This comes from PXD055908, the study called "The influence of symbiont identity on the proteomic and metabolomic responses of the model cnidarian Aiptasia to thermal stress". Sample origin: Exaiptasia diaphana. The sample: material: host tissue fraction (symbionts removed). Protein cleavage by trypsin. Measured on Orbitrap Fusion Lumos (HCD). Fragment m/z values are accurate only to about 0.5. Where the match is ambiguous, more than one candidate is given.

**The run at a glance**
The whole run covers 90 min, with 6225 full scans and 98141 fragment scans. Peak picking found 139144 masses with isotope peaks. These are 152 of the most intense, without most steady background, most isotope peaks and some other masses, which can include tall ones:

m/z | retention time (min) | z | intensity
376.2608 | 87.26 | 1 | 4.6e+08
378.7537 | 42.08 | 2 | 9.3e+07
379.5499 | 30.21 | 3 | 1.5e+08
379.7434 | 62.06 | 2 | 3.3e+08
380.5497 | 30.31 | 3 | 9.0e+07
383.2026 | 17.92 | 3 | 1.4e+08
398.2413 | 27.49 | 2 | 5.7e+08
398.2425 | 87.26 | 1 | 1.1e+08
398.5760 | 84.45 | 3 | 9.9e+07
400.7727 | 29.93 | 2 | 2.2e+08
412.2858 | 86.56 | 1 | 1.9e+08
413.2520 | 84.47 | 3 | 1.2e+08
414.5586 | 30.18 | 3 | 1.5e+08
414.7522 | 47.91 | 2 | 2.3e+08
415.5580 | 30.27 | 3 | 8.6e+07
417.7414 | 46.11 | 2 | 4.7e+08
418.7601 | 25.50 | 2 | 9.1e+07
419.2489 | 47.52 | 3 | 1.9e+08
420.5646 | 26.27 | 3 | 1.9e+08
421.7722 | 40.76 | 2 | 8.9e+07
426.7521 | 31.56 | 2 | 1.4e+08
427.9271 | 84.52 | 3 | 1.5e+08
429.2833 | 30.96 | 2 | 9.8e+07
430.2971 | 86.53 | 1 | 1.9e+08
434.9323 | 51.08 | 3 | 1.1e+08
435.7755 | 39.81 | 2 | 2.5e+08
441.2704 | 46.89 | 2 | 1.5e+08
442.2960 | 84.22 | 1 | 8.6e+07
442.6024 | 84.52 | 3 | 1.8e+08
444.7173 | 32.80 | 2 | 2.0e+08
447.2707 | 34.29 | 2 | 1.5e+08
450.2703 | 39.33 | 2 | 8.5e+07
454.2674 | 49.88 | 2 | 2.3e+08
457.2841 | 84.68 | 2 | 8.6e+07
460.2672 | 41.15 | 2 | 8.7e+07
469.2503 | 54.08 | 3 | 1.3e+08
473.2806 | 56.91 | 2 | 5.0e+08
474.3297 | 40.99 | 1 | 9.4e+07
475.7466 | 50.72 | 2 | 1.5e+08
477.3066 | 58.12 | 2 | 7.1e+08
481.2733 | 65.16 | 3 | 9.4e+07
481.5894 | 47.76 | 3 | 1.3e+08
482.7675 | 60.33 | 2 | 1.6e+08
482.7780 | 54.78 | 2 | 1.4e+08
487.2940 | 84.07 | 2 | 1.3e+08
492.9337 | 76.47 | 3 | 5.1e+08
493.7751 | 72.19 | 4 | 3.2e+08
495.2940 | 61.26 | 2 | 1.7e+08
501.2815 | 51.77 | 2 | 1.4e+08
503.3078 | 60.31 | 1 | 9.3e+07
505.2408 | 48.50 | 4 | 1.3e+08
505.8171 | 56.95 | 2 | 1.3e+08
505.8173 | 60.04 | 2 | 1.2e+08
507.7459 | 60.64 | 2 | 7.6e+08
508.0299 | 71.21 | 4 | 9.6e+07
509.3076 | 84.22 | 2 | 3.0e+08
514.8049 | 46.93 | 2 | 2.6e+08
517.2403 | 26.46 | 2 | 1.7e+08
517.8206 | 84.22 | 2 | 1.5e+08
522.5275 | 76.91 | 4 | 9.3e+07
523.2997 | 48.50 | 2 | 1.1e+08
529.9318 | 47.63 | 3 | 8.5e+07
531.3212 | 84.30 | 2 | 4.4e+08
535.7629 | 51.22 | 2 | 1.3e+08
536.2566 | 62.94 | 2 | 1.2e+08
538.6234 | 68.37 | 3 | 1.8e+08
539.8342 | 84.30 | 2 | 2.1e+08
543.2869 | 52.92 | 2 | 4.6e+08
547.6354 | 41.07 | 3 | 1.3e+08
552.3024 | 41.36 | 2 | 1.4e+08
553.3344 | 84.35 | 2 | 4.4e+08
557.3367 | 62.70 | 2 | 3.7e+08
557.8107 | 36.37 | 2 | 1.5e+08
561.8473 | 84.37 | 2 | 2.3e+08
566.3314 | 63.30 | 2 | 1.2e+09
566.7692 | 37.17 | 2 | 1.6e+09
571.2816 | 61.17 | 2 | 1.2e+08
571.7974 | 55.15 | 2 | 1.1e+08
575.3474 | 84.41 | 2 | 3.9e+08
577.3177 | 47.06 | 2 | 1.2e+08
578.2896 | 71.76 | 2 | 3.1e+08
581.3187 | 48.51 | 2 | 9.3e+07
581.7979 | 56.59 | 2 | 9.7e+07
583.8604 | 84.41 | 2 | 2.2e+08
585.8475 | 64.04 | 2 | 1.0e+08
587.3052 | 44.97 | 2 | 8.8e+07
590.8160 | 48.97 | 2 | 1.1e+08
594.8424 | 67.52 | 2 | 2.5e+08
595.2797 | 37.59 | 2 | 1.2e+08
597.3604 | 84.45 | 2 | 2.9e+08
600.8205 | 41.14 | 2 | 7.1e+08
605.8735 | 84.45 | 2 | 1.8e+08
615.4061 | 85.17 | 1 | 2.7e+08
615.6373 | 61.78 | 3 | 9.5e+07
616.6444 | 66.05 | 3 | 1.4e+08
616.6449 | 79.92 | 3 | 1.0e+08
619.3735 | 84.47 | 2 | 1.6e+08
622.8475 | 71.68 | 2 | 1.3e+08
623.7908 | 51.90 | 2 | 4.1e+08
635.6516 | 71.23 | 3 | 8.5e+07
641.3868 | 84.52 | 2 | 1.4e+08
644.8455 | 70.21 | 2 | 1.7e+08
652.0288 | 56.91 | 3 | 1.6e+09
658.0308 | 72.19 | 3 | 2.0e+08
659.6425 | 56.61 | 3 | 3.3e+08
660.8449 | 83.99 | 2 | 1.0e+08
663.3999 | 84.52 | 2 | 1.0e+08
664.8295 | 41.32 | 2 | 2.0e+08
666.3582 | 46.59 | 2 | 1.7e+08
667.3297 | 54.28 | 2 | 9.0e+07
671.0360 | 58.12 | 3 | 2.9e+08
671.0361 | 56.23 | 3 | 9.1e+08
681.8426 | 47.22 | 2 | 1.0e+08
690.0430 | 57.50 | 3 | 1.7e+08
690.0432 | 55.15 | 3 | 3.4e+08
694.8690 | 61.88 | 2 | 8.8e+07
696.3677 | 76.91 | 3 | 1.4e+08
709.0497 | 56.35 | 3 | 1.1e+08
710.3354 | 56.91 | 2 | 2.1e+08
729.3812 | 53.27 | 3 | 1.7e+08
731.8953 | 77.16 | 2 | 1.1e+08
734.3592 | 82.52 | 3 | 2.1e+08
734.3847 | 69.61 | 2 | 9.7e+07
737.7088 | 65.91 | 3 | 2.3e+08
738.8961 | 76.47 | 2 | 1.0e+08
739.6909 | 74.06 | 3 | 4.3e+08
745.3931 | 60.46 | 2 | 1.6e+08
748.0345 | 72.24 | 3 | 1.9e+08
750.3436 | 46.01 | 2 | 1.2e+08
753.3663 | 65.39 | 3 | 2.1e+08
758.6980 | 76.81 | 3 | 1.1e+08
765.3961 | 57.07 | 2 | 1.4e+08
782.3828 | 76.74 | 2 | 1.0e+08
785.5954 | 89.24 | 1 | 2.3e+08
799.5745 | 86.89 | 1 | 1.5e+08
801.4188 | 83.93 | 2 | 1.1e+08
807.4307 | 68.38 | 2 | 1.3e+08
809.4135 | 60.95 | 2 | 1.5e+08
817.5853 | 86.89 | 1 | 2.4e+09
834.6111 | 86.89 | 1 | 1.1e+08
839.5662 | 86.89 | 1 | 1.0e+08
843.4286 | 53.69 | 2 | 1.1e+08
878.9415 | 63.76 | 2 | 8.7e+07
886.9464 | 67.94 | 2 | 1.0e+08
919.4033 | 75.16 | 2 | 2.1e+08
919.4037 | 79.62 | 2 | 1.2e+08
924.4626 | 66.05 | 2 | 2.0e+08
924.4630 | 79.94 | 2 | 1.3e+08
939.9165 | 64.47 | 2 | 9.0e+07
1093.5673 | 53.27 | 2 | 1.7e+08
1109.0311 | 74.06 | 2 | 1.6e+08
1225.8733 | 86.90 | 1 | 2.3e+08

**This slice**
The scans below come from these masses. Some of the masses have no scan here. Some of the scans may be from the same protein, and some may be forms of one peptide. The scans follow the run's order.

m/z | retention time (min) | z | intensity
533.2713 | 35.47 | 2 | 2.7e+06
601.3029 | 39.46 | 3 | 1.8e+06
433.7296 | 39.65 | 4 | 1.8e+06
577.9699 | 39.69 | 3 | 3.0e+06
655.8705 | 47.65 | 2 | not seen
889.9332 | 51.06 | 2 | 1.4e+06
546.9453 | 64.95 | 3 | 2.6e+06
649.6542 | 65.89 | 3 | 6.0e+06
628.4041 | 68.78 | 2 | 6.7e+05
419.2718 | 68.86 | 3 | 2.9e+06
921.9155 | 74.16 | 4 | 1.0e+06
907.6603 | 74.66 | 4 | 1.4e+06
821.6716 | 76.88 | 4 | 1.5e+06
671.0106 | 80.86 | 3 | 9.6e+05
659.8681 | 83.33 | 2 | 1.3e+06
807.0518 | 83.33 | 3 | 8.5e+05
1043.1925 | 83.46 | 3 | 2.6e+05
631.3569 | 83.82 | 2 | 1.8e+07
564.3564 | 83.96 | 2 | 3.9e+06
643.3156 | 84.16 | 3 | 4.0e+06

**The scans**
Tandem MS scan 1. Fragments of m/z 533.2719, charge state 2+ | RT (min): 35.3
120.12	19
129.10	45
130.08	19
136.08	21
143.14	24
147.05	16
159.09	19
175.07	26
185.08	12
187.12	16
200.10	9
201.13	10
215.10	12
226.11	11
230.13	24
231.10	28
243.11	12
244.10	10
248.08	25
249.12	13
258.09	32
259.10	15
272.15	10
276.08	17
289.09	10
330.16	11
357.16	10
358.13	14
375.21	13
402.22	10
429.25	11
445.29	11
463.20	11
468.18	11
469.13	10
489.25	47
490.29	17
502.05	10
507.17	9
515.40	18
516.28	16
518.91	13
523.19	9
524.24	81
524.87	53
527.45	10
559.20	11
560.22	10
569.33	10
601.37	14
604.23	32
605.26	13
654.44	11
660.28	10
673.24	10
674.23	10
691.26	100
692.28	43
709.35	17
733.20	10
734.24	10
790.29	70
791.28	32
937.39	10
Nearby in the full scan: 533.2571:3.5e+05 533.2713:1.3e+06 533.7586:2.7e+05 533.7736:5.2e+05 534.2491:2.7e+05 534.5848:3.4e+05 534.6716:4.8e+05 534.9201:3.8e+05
Best hit: QFVSDSINR, 0.99
Peak annotations: 691.26 = y6; 524.24 = precursor-H2O^2+; 790.29 = y7; 489.25 = y4; 692.28 = y6 isotope; 604.23 = y5; 258.09 = b2-H2O; 791.28 = y7 isotope; 175.07 = y1; 248.08 = a2; 120.12 = immonium F; 490.29 = y4 isotope; 276.08 = b2; 358.13 = b3-NH3; 605.26 = y5 isotope; 375.21 = b3; 559.20 = b5-H2O; 673.24 = y6-H2O; 937.39 = y8; 357.16 = b3-H2O; 402.22 = y3; 289.09 = y2

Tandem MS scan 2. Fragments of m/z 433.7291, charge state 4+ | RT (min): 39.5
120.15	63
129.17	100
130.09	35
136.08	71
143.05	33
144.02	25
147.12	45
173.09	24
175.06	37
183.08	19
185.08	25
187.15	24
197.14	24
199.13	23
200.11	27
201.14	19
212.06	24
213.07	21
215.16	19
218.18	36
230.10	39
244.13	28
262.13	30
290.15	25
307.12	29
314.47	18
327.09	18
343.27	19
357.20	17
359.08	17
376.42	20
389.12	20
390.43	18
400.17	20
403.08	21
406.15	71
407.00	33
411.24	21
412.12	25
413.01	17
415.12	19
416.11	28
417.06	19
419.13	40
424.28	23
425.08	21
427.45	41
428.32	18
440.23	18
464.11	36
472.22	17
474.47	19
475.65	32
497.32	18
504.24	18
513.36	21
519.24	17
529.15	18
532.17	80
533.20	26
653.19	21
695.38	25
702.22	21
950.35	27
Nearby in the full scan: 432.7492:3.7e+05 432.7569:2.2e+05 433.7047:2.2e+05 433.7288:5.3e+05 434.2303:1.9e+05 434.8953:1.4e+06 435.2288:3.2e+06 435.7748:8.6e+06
Best hit: DNLPTKLPNYDKDAK, 0.99
Peak annotations: 129.17 = y1-H2O; 532.17 = y9^2+; 136.08 = immonium Y; 147.12 = y1; 427.45 = y7^2+; 230.10 = b2; 218.18 = y2; 464.11 = y12^3+; 475.65 = y8^2+; 200.11 = y2-H2O; 950.35 = y8; 695.38 = y12^2+; 212.06 = b2-H2O; 343.27 = b3; 440.23 = b4 or b8^2+; 497.32 = b9^2+

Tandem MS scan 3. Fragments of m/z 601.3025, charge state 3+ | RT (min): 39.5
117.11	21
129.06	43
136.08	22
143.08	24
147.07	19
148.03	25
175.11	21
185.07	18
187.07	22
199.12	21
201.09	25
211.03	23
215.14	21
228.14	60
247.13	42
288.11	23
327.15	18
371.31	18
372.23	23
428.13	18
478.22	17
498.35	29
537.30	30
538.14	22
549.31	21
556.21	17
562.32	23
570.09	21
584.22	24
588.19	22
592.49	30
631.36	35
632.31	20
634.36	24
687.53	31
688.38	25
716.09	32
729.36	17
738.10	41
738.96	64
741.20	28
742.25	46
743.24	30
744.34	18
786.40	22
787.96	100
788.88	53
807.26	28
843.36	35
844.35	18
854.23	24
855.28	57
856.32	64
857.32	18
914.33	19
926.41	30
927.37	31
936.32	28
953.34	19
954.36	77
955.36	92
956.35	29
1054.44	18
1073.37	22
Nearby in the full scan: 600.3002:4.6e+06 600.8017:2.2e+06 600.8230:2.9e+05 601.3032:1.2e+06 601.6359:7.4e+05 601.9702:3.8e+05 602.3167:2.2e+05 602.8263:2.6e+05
Best hit: VQVTLSTHEC(+57.02)SGLSQR, 0.99
Peak annotations: 787.96 = y14^2+; 228.14 = b2; 738.10 = y13^2+; 631.36 = y11^2+; 687.53 = y12^2+; 537.30 = y9^2+; 498.35 = b9^2+; 807.26 = y7; 936.32 = y8; 372.23 = y3-H2O; 1073.37 = y9; 588.19 = y10^2+; 175.11 = y1; 428.13 = b4; 327.15 = b3; 729.36 = b7

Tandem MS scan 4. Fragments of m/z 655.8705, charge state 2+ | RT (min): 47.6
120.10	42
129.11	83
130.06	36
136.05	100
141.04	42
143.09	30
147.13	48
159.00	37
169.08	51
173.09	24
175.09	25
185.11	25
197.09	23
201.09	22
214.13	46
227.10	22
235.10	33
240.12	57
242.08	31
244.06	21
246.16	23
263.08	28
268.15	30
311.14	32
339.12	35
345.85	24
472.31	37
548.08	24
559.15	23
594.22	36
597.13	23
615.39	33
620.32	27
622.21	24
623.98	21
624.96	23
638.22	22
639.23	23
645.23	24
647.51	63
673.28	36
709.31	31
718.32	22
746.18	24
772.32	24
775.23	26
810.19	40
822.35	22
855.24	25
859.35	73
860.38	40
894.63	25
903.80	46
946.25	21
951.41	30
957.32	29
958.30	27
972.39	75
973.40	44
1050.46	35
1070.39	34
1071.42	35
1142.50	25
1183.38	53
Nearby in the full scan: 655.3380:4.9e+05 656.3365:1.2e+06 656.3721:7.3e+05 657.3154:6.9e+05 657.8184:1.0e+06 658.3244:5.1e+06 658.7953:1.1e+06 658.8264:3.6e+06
Best hit: APAVLSVNSPEVK, 0.99
Peak annotations: 129.11 = y1-H2O; 972.39 = y9; 859.35 = y8; 240.12 = b3; 169.08 = b2; 147.13 = y1; 973.40 = y9 isotope; 141.04 = a2; 860.38 = y8 isotope; 472.31 = y4; 673.28 = y6; 1071.42 = y10; 339.12 = b4; 311.14 = a4; 620.32 = b7-H2O or y12^2+; 1142.50 = y11; 772.32 = y7; 559.15 = y5; 246.16 = y2; 638.22 = b7; 822.35 = b9-NH3

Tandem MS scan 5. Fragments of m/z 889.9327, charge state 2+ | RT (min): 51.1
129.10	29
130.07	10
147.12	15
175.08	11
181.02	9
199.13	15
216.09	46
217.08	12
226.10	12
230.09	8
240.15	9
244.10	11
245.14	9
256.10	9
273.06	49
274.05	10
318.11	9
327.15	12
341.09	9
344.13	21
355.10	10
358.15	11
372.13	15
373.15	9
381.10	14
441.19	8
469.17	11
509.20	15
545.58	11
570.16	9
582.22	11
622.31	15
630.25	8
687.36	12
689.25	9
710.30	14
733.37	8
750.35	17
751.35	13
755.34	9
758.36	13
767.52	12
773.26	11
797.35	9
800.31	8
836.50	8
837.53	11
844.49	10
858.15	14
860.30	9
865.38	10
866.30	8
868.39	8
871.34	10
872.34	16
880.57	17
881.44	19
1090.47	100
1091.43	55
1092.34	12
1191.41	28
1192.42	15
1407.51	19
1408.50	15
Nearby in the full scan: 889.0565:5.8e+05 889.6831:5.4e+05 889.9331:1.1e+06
Best hit: SQGVSETPQDQLQSFK, 0.99
Peak annotations: 1090.47 = y9; 1091.43 = y9 isotope; 273.06 = b3; 216.09 = b2; 129.10 = y1-H2O; 1191.41 = y10; 344.13 = a4; 1407.51 = y12; 750.35 = y6; 1192.42 = y10 isotope; 372.13 = b4; 147.12 = y1; 1408.50 = y12 isotope; 622.31 = y5; 509.20 = y4; 381.10 = y3; 758.36 = a8; 865.38 = y7; 355.10 = b4-NH3; 256.10 = b3-NH3; 689.25 = b7; 570.16 = b6-H2O; 733.37 = y6-NH3; 441.19 = b5-H2O

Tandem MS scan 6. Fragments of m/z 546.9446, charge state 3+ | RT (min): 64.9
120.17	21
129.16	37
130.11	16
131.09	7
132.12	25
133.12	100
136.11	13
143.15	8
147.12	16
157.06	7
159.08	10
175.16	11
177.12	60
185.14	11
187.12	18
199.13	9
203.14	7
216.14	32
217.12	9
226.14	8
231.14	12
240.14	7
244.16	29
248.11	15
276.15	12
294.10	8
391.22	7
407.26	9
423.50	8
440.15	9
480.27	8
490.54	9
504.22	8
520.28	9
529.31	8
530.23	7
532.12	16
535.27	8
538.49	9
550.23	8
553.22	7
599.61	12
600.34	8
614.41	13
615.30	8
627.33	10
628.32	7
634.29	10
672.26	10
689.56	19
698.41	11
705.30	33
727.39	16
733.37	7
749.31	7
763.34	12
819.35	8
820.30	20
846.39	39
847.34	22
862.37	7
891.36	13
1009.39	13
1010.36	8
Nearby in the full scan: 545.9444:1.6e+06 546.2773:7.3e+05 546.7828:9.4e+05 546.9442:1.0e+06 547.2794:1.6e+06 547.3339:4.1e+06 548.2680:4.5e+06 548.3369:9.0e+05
Best hit: GWEEKYPDVQIFK, 0.99
Peak annotations: 846.39 = y7; 129.16 = y1-H2O; 216.14 = a2; 244.16 = b2; 847.34 = y7 isotope; 120.17 = immonium F; 147.12 = y1; 1009.39 = y8; 136.11 = immonium Y; 276.15 = y2-H2O; 698.41 = y11^2+; 159.08 = immonium W; 634.29 = y5; 407.26 = y3; 226.14 = b2-H2O; 535.27 = y4; 294.10 = y2; 1010.36 = y8 isotope; 749.31 = y6

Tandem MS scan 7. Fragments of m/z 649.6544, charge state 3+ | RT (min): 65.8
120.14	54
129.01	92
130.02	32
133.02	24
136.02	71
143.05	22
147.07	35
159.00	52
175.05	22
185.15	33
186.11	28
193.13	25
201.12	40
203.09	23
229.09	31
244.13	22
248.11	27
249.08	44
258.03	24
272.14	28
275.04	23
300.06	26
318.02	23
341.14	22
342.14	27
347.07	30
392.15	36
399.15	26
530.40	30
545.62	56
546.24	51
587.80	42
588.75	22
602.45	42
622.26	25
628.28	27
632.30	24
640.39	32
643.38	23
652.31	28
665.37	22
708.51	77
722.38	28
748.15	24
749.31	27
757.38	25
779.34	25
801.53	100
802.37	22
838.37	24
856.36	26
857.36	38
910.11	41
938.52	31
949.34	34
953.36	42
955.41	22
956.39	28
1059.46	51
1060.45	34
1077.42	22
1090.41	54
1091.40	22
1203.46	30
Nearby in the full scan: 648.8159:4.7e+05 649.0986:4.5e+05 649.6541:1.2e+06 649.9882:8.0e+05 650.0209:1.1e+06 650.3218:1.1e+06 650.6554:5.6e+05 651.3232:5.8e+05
Best hit: AGGC(+57.02)WLVIHDNVYDVTK, 0.99
Peak annotations: 801.53 = y13^2+; 129.01 = b2; 708.51 = y12^2+; 136.02 = immonium Y; 545.62 = y9^2+; 1090.41 = y9; 159.00 = immonium W; 602.45 = y10^2+; 953.36 = y8; 910.11 = y15^2+; 857.36 = b8; 147.07 = y1; 938.52 = y16^2+; 347.07 = y3; 1203.46 = y10; 652.31 = y11^2+; 248.11 = y2; 838.37 = y7; 318.02 = a4; 1091.40 = y9 isotope

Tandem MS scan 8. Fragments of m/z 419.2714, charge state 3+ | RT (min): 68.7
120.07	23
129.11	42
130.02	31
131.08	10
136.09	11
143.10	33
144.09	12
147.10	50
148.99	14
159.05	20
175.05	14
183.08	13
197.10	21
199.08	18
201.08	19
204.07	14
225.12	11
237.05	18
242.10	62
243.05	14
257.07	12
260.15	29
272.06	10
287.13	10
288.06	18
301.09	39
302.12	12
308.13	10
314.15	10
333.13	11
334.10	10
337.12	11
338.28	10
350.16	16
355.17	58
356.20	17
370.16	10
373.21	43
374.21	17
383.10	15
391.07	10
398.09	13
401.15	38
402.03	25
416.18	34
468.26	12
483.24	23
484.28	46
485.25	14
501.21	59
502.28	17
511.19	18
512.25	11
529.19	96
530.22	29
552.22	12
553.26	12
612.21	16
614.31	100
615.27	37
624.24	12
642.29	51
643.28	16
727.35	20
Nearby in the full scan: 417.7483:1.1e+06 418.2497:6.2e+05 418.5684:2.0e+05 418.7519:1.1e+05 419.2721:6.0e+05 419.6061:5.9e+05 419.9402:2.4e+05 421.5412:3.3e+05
Best hit: KSAELLLQLLK, 0.99
Peak annotations: 614.31 = y5; 529.19 = b5; 242.10 = y2-H2O; 501.21 = y4; 355.17 = y3-H2O; 642.29 = b6; 147.10 = y1; 373.21 = y3; 129.11 = y1-H2O; 615.27 = y5 isotope; 416.18 = b4; 260.15 = y2; 530.22 = b5 isotope; 483.24 = y4-H2O; 727.35 = y6; 511.19 = b5-H2O; 502.28 = y4 isotope; 643.28 = b6 isotope; 398.09 = b4-H2O; 624.24 = b6-H2O; 308.13 = y5^2+; 287.13 = b3

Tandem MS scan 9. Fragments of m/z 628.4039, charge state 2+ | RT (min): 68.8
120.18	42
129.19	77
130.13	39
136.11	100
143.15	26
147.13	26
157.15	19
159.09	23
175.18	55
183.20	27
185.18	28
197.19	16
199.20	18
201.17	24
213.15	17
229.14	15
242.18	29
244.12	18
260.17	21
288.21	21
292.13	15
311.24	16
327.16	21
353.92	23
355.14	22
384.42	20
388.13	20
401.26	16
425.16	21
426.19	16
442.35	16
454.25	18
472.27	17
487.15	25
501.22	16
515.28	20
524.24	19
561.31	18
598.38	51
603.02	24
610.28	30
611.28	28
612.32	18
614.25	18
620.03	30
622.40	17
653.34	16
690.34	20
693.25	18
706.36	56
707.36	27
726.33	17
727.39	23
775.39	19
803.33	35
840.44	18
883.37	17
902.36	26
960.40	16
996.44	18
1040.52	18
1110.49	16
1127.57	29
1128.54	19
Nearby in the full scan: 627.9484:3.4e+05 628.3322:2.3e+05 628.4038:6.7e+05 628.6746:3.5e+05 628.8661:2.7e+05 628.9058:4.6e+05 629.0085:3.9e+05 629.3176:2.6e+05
Same neutral mass as scan 8, at another charge and at about the same time. Recurring here: scan 8's y1, y2, y4, y5 and y6.
Best hit: KSAELLLQLLK, 0.99
Peak annotations: 129.19 = y1-H2O; 1127.57 = y10; 242.18 = y2-H2O; 147.13 = y1; 727.39 = y6; 260.17 = y2; 388.13 = a4; 1128.54 = y10 isotope; 996.44 = b9; 614.25 = y5; 1040.52 = y9; 840.44 = y7; 883.37 = b8; 501.22 = y4

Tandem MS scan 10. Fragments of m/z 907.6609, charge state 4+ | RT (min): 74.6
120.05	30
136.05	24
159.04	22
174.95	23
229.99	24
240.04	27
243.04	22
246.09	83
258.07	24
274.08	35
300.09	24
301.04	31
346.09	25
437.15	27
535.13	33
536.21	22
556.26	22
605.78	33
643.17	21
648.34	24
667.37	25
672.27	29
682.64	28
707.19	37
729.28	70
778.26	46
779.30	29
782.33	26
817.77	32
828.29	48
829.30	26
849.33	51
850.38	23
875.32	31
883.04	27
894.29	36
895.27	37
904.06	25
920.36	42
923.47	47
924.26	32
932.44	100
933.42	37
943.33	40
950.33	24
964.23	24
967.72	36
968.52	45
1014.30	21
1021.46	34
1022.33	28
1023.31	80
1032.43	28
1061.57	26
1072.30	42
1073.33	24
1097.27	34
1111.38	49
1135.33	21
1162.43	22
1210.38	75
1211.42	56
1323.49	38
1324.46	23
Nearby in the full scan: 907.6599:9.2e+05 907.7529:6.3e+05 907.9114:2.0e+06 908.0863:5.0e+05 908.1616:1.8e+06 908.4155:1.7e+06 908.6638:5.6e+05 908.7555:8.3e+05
Best hit: FLDEHPGGEEVLLEQAGGDATENFEDVGHSSDAR, 0.99
Peak annotations: 932.44 = y18^2+; 246.09 = y2; 1210.38 = b11; 729.28 = y7; 1211.42 = b11 isotope; 1111.38 = b10; 828.29 = y8; 778.26 = b7-H2O; 1072.30 = y10; 943.33 = y9; 1323.49 = b12 or y25^2+; 967.72 = y19^2+; 535.13 = y5; 605.78 = b11^2+; 817.77 = y15^2+; 875.32 = y16^2+; 120.05 = immonium F; 779.30 = b7-H2O isotope; 672.27 = y6; 883.04 = b16^2+ or y25^3+; 829.30 = y8 isotope; 782.33 = y14^2+; 904.06 = y17^2+; 667.37 = y12^2+; 1073.33 = y10 isotope; 174.95 = y1; 556.26 = b10^2+; 243.04 = b2-H2O

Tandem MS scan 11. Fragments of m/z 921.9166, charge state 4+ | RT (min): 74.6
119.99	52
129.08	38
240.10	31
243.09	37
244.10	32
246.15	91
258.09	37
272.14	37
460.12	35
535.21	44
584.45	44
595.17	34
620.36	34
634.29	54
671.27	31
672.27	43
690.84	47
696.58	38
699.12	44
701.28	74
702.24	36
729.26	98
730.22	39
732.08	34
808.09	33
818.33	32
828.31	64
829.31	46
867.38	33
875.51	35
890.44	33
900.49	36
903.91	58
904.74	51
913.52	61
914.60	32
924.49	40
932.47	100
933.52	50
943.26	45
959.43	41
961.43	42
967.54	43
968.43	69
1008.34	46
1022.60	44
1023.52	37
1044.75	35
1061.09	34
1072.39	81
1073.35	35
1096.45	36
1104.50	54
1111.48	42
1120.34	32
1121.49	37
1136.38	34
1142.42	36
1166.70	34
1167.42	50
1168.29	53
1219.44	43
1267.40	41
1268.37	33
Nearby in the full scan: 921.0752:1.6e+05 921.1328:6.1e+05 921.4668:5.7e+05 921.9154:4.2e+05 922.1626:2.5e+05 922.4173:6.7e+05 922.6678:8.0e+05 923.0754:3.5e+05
Best hit: FLDEH(+57.02)PGGEEVLLEQAGGDATENFEDVGHSSDAR, 0.35 / FLDE(+57.02)HPGGEEVLLEQAGGDATENFEDVGHSSDAR, 0.15 / FLD(+57.02)EHPGGEEVLLEQAGGDATENFEDVGHSSDAR, 0.15
The peaks do not settle the modification site.
Peak annotations for the first candidate: 932.47 = y18^2+; 729.26 = y7; 246.15 = y2; 1072.39 = y10; 828.31 = y8; 903.91 = y17^2+; 634.29 = b11^2+; 119.99 = immonium F; 690.84 = b12^2+; 943.26 = y9; 535.21 = y5; 672.27 = y6; 1219.44 = y11; 1267.40 = b11; 730.22 = y7 isotope; 243.09 = b2-H2O; 1096.45 = y21^2+; 1142.42 = y32^3+; 1073.35 = y10 isotope; 1268.37 = b11 isotope

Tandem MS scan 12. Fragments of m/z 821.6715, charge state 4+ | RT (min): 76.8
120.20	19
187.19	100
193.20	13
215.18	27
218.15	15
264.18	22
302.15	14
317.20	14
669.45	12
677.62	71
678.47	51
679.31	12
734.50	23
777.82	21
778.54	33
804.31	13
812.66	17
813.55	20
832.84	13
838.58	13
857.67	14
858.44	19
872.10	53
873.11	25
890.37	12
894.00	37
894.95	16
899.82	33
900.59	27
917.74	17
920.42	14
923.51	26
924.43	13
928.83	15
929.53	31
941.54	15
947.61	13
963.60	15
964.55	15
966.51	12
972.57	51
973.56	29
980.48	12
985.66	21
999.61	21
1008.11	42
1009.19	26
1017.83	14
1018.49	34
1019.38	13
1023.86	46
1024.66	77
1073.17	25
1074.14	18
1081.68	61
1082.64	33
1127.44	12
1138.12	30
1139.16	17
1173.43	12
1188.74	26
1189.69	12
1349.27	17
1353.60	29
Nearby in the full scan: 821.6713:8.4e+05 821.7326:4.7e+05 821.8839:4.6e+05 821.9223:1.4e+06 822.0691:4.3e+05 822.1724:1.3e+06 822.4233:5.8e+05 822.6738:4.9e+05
Best hit: TLDDAAPSHTIFASNTSSLPIGEIAEVTNRR, 0.99
Peak annotations: 187.19 = a2; 1081.68 = y20^2+; 872.10 = y16^2+; 972.57 = y18^2+; 1023.86 = y29^3+; 1008.11 = y19^2+; 899.82 = y25^3+ or b18-H2O^2+; 1138.12 = y21^2+; 215.18 = b2; 1188.74 = y22^2+; 734.50 = y13^2+; 985.66 = y28^3+; 120.20 = immonium F; 1349.27 = y25^2+; 928.83 = y17^2+; 302.15 = a3; 838.58 = y23^3+; 890.37 = b9-H2O

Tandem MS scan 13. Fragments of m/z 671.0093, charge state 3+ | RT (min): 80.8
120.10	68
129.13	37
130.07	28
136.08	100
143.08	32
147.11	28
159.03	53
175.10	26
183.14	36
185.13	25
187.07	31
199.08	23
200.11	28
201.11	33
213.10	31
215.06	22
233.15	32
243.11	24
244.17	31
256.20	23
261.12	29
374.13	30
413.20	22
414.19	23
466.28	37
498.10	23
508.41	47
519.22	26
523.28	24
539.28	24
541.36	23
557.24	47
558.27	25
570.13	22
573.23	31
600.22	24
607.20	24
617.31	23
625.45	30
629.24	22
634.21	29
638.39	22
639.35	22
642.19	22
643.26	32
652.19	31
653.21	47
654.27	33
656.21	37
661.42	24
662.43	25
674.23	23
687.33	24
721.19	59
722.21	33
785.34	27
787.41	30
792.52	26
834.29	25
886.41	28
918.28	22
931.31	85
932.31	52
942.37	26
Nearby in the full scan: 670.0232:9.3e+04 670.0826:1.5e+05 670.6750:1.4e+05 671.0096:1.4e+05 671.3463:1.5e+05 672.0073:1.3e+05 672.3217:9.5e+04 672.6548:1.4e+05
Best hit: no confident match

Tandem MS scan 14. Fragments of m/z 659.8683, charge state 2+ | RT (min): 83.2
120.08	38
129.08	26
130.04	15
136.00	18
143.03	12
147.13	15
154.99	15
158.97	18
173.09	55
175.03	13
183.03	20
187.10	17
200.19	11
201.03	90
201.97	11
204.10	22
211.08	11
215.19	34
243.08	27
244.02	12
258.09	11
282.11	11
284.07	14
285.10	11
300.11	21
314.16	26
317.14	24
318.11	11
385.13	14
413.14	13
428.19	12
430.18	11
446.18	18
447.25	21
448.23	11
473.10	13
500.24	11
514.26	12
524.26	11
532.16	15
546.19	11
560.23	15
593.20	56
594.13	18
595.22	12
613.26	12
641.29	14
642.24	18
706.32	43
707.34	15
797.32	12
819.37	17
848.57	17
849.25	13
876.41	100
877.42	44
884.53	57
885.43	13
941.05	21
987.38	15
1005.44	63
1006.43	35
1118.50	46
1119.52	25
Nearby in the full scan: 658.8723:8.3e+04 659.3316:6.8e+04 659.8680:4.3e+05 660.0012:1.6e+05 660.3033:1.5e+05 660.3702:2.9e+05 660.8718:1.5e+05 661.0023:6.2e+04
Best hit: AELEGLIFE(+57.02)LK, 0.45
Peak annotations: 876.41 = y7; 201.03 = b2; 1005.44 = y8; 593.20 = y4; 173.09 = a2; 1118.50 = y9; 877.42 = y7 isotope; 706.32 = y5; 120.08 = immonium F; 1006.43 = y8 isotope; 243.08 = y2-NH3; 129.08 = y1-H2O; 314.16 = b3; 1119.52 = y9 isotope; 183.03 = b2-H2O; 594.13 = y4 isotope; 446.18 = y3; 819.37 = y6; 147.13 = y1; 707.34 = y5 isotope; 428.19 = y3-H2O; 613.26 = b6; 500.24 = b5

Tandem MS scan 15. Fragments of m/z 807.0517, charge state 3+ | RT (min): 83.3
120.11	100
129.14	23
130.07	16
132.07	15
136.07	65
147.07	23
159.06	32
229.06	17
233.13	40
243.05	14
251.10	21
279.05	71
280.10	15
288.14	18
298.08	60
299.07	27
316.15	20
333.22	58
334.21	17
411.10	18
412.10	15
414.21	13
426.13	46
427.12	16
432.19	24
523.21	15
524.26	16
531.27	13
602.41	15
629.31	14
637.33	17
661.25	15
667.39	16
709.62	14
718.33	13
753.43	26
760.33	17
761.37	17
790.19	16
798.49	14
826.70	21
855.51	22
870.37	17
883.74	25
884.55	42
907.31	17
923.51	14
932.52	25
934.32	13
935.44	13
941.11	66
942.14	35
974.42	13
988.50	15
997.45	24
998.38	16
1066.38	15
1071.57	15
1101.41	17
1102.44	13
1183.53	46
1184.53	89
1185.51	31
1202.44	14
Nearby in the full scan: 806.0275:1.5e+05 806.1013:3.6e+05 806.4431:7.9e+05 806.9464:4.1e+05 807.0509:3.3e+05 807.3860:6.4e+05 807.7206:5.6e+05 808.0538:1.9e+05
Best hit: no reliable match

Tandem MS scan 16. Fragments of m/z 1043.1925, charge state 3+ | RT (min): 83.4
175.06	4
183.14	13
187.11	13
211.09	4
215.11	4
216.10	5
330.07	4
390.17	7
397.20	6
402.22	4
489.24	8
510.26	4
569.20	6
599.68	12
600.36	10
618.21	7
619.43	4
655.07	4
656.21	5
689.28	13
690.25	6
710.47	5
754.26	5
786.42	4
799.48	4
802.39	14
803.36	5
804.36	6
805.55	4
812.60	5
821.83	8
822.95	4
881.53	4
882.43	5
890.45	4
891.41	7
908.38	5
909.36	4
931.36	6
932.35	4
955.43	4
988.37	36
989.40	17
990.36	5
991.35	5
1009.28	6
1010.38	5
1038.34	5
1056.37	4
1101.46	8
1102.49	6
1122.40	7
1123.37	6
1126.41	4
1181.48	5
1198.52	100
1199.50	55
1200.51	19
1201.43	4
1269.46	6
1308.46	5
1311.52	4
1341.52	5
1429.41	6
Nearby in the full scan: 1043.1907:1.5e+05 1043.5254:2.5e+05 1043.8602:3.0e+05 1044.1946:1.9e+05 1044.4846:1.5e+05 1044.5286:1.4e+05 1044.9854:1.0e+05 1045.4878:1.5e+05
Best hit: TLDDAAPSHTIFASNTSSLPIGEIAEVTNR, 0.99
Peak annotations: 1198.52 = y11; 1199.50 = y11 isotope; 988.37 = y9; 989.40 = y9 isotope; 802.39 = y7; 187.11 = a2; 689.28 = y6; 599.68 = y11^2+; 821.83 = b16^2+; 489.24 = y4; 1101.46 = y10; 618.21 = y5; 1122.40 = b11; 390.17 = y3; 569.20 = b6-H2O; 1269.46 = b12; 1102.49 = y10 isotope; 931.36 = y8; 690.25 = y6 isotope; 1123.37 = b11 isotope; 1009.28 = b10; 803.36 = y7 isotope; 1181.48 = y11-NH3; 908.38 = b9; 1010.38 = b10 isotope; 330.07 = b3; 932.35 = y8 isotope; 175.06 = y1; 215.11 = b2

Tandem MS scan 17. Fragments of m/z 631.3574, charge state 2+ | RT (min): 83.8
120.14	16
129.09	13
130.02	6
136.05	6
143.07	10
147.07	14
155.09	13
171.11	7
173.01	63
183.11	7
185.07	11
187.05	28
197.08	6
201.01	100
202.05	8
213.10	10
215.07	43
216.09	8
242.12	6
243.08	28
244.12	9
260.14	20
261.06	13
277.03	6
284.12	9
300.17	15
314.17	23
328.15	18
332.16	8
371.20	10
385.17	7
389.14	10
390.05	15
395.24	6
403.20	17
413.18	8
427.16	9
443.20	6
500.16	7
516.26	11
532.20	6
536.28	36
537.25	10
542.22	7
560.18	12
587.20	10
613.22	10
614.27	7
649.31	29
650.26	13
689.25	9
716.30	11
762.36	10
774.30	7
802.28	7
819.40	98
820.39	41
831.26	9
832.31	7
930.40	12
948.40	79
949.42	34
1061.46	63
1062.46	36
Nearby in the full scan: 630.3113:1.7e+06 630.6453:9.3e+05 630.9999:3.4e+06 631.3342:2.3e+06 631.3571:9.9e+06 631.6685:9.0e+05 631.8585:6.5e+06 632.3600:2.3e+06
Best hit: AELEGLIFELK, 0.99
Peak annotations: 201.01 = b2; 819.40 = y7; 948.40 = y8; 1061.46 = y9; 173.01 = a2; 820.39 = y7 isotope; 1062.46 = y9 isotope; 536.28 = y4; 949.42 = y8 isotope; 649.31 = y5; 243.08 = y2-NH3; 314.17 = b3; 260.14 = y2; 120.14 = immonium F; 147.07 = y1; 129.09 = y1-H2O; 650.26 = y5 isotope; 371.20 = y3-H2O; 613.22 = b6; 389.14 = y3; 762.36 = y6; 537.25 = y4 isotope; 183.11 = b2-H2O; 500.16 = b5; 443.20 = b4; 242.12 = y2-H2O

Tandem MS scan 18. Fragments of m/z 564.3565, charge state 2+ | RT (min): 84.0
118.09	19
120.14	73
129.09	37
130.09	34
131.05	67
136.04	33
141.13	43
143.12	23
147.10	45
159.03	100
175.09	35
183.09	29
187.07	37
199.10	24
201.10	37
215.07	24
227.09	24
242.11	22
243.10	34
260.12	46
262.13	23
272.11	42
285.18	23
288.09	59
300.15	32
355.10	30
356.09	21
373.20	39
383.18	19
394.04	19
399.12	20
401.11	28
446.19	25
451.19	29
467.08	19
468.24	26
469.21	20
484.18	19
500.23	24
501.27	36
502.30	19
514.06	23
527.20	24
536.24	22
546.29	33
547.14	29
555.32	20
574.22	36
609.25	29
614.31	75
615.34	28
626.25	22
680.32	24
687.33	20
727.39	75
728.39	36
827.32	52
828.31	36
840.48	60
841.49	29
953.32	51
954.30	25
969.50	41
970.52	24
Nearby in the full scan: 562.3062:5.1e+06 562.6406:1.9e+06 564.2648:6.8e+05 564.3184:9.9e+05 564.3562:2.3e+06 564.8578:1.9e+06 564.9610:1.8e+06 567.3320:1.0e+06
Relative to scan 8, the neutral mass is about 128.09 Da lighter. Recurring here: that scan's y1, y2, y3, y4, y5 and y6. Shifted by that mass: scan 8's b3 to 159.03 (b2 here), b4 to 288.09 (b3 here), b5 to 401.11 (b4 here).
Best hit: SAELLLQLLK, 0.99
Peak annotations: 159.03 = b2; 614.31 = y5; 727.39 = y6; 131.05 = a2; 840.48 = y7; 288.09 = b3; 260.12 = y2; 147.10 = y1; 969.50 = y8; 373.20 = y3; 129.09 = y1-H2O; 501.27 = y4; 728.39 = y6 isotope; 609.25 = b6-H2O; 841.49 = y7 isotope; 401.11 = b4; 615.34 = y5 isotope; 970.52 = y8 isotope; 242.11 = y2-H2O; 555.32 = precursor-H2O^2+; 383.18 = b4-H2O

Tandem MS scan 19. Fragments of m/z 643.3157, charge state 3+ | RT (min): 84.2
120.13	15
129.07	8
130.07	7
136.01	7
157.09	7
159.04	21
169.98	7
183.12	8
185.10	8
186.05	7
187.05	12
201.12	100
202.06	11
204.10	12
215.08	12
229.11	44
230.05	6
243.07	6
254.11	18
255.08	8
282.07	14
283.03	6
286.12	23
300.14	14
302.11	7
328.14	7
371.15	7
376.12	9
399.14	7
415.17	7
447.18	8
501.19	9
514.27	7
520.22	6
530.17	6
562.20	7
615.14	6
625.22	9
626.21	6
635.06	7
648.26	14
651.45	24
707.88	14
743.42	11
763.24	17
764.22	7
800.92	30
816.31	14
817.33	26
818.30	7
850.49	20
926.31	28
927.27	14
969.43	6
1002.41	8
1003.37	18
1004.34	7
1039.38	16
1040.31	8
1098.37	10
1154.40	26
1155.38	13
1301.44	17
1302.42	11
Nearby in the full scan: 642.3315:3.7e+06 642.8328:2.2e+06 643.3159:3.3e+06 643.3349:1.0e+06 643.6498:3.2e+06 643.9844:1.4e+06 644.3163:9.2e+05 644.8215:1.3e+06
Best hit: DLVDAIFDLYDSNKDGK, 0.99
Peak annotations: 201.12 = a2; 229.11 = b2; 800.92 = y14^2+; 926.31 = y8; 1154.40 = y10; 651.45 = y11^2+; 850.49 = y15^2+; 1301.44 = y11; 763.24 = y7; 1039.38 = y9; 120.13 = immonium F; 648.26 = y6; 300.14 = a3; 707.88 = y12^2+; 927.27 = y8 isotope; 1155.38 = y10 isotope; 204.10 = y2; 187.05 = y2-NH3; 743.42 = y13^2+; 1302.42 = y11 isotope; 1002.41 = b9; 1040.31 = y9 isotope; 129.07 = y1-H2O; 447.18 = y4; 764.22 = y7 isotope; 328.14 = b3; 302.11 = y3-NH3; 415.17 = a4; 514.27 = b5; 136.01 = immonium Y; 520.22 = y9^2+

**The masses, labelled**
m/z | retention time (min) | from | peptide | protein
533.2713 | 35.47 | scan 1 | QFVSDSINR | 3-hydroxyacyl-CoA dehydrogenase (A0A913XAK5)
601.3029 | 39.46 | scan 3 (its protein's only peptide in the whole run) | VQVTLSTHEC(+57.02)SGLSQR | 4a-hydroxytetrahydrobiopterin dehydratase (A0A913XK97) (rests on one peptide)
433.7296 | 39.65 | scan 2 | DNLPTKLPNYDKDAK | Cytochrome b5 (A0A913Y7J6)
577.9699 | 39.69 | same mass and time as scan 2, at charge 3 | DNLPTKLPNYDKDAK | Cytochrome b5 (A0A913Y7J6)
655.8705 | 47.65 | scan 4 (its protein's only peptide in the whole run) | APAVLSVNSPEVK | glutaminase (A0A913XSP1) (rests on one peptide)
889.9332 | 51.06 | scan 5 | SQGVSETPQDQLQSFK | EF-hand domain-containing protein (A0A913XKH1)
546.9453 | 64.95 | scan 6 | GWEEKYPDVQIFK | 3-hydroxyacyl-CoA dehydrogenase (A0A913XAK5)
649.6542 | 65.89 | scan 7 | AGGC(+57.02)WLVIHDNVYDVTK | Cytochrome b5 (A0A913Y7J6)
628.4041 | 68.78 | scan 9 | KSAELLLQLLK | Ribosomal protein L19 (A0A913XCG0)
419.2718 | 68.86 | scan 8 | KSAELLLQLLK | Ribosomal protein L19 (A0A913XCG0)
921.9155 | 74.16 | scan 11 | FLDEH(+57.02)PGGEEVLLEQAGGDATENFEDVGHSSDAR (only a guess) | Cytochrome b5 (A0A913Y7J6), if the peptide is right
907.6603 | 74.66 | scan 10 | FLDEHPGGEEVLLEQAGGDATENFEDVGHSSDAR | Cytochrome b5 (A0A913Y7J6)
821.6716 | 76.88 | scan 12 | TLDDAAPSHTIFASNTSSLPIGEIAEVTNRR | 3-hydroxyacyl-CoA dehydrogenase (A0A913XAK5)
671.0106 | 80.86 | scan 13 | unknown | -
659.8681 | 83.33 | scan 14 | AELEGLIFE(+57.02)LK (only a guess) | EF-hand domain-containing protein (A0A913XKH1), if the peptide is right
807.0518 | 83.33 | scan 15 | unknown | -
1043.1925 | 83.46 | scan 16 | TLDDAAPSHTIFASNTSSLPIGEIAEVTNR | 3-hydroxyacyl-CoA dehydrogenase (A0A913XAK5)
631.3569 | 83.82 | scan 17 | AELEGLIFELK | EF-hand domain-containing protein (A0A913XKH1)
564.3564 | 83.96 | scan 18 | SAELLLQLLK | Ribosomal protein L19 (A0A913XCG0)
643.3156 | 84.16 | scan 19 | DLVDAIFDLYDSNKDGK | EF-hand domain-containing protein (A0A913XKH1)

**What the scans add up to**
- Scans 1, 6, 12 and 16: 4 peptides of 3-hydroxyacyl-CoA dehydrogenase (A0A913XAK5). These scans cover residues 107-115, 149-179 and 292-304 of its 332 residues.
- Scans 2, 7 and 10: 3 peptides of Cytochrome b5 (A0A913Y7J6). These scans cover residues 32-82 and 100-114 of its 144 residues. Scan 11 may belong here too.
- Scans 5, 17 and 19: 3 peptides of EF-hand domain-containing protein (A0A913XKH1). These scans cover residues 120-130, 146-162 and 223-238 of its 265 residues. Scan 14 may belong here too.
- Scans 8, 9 and 18: 2 peptides of Ribosomal protein L19 (A0A913XCG0). These scans cover residues 55-65 of its 258 residues.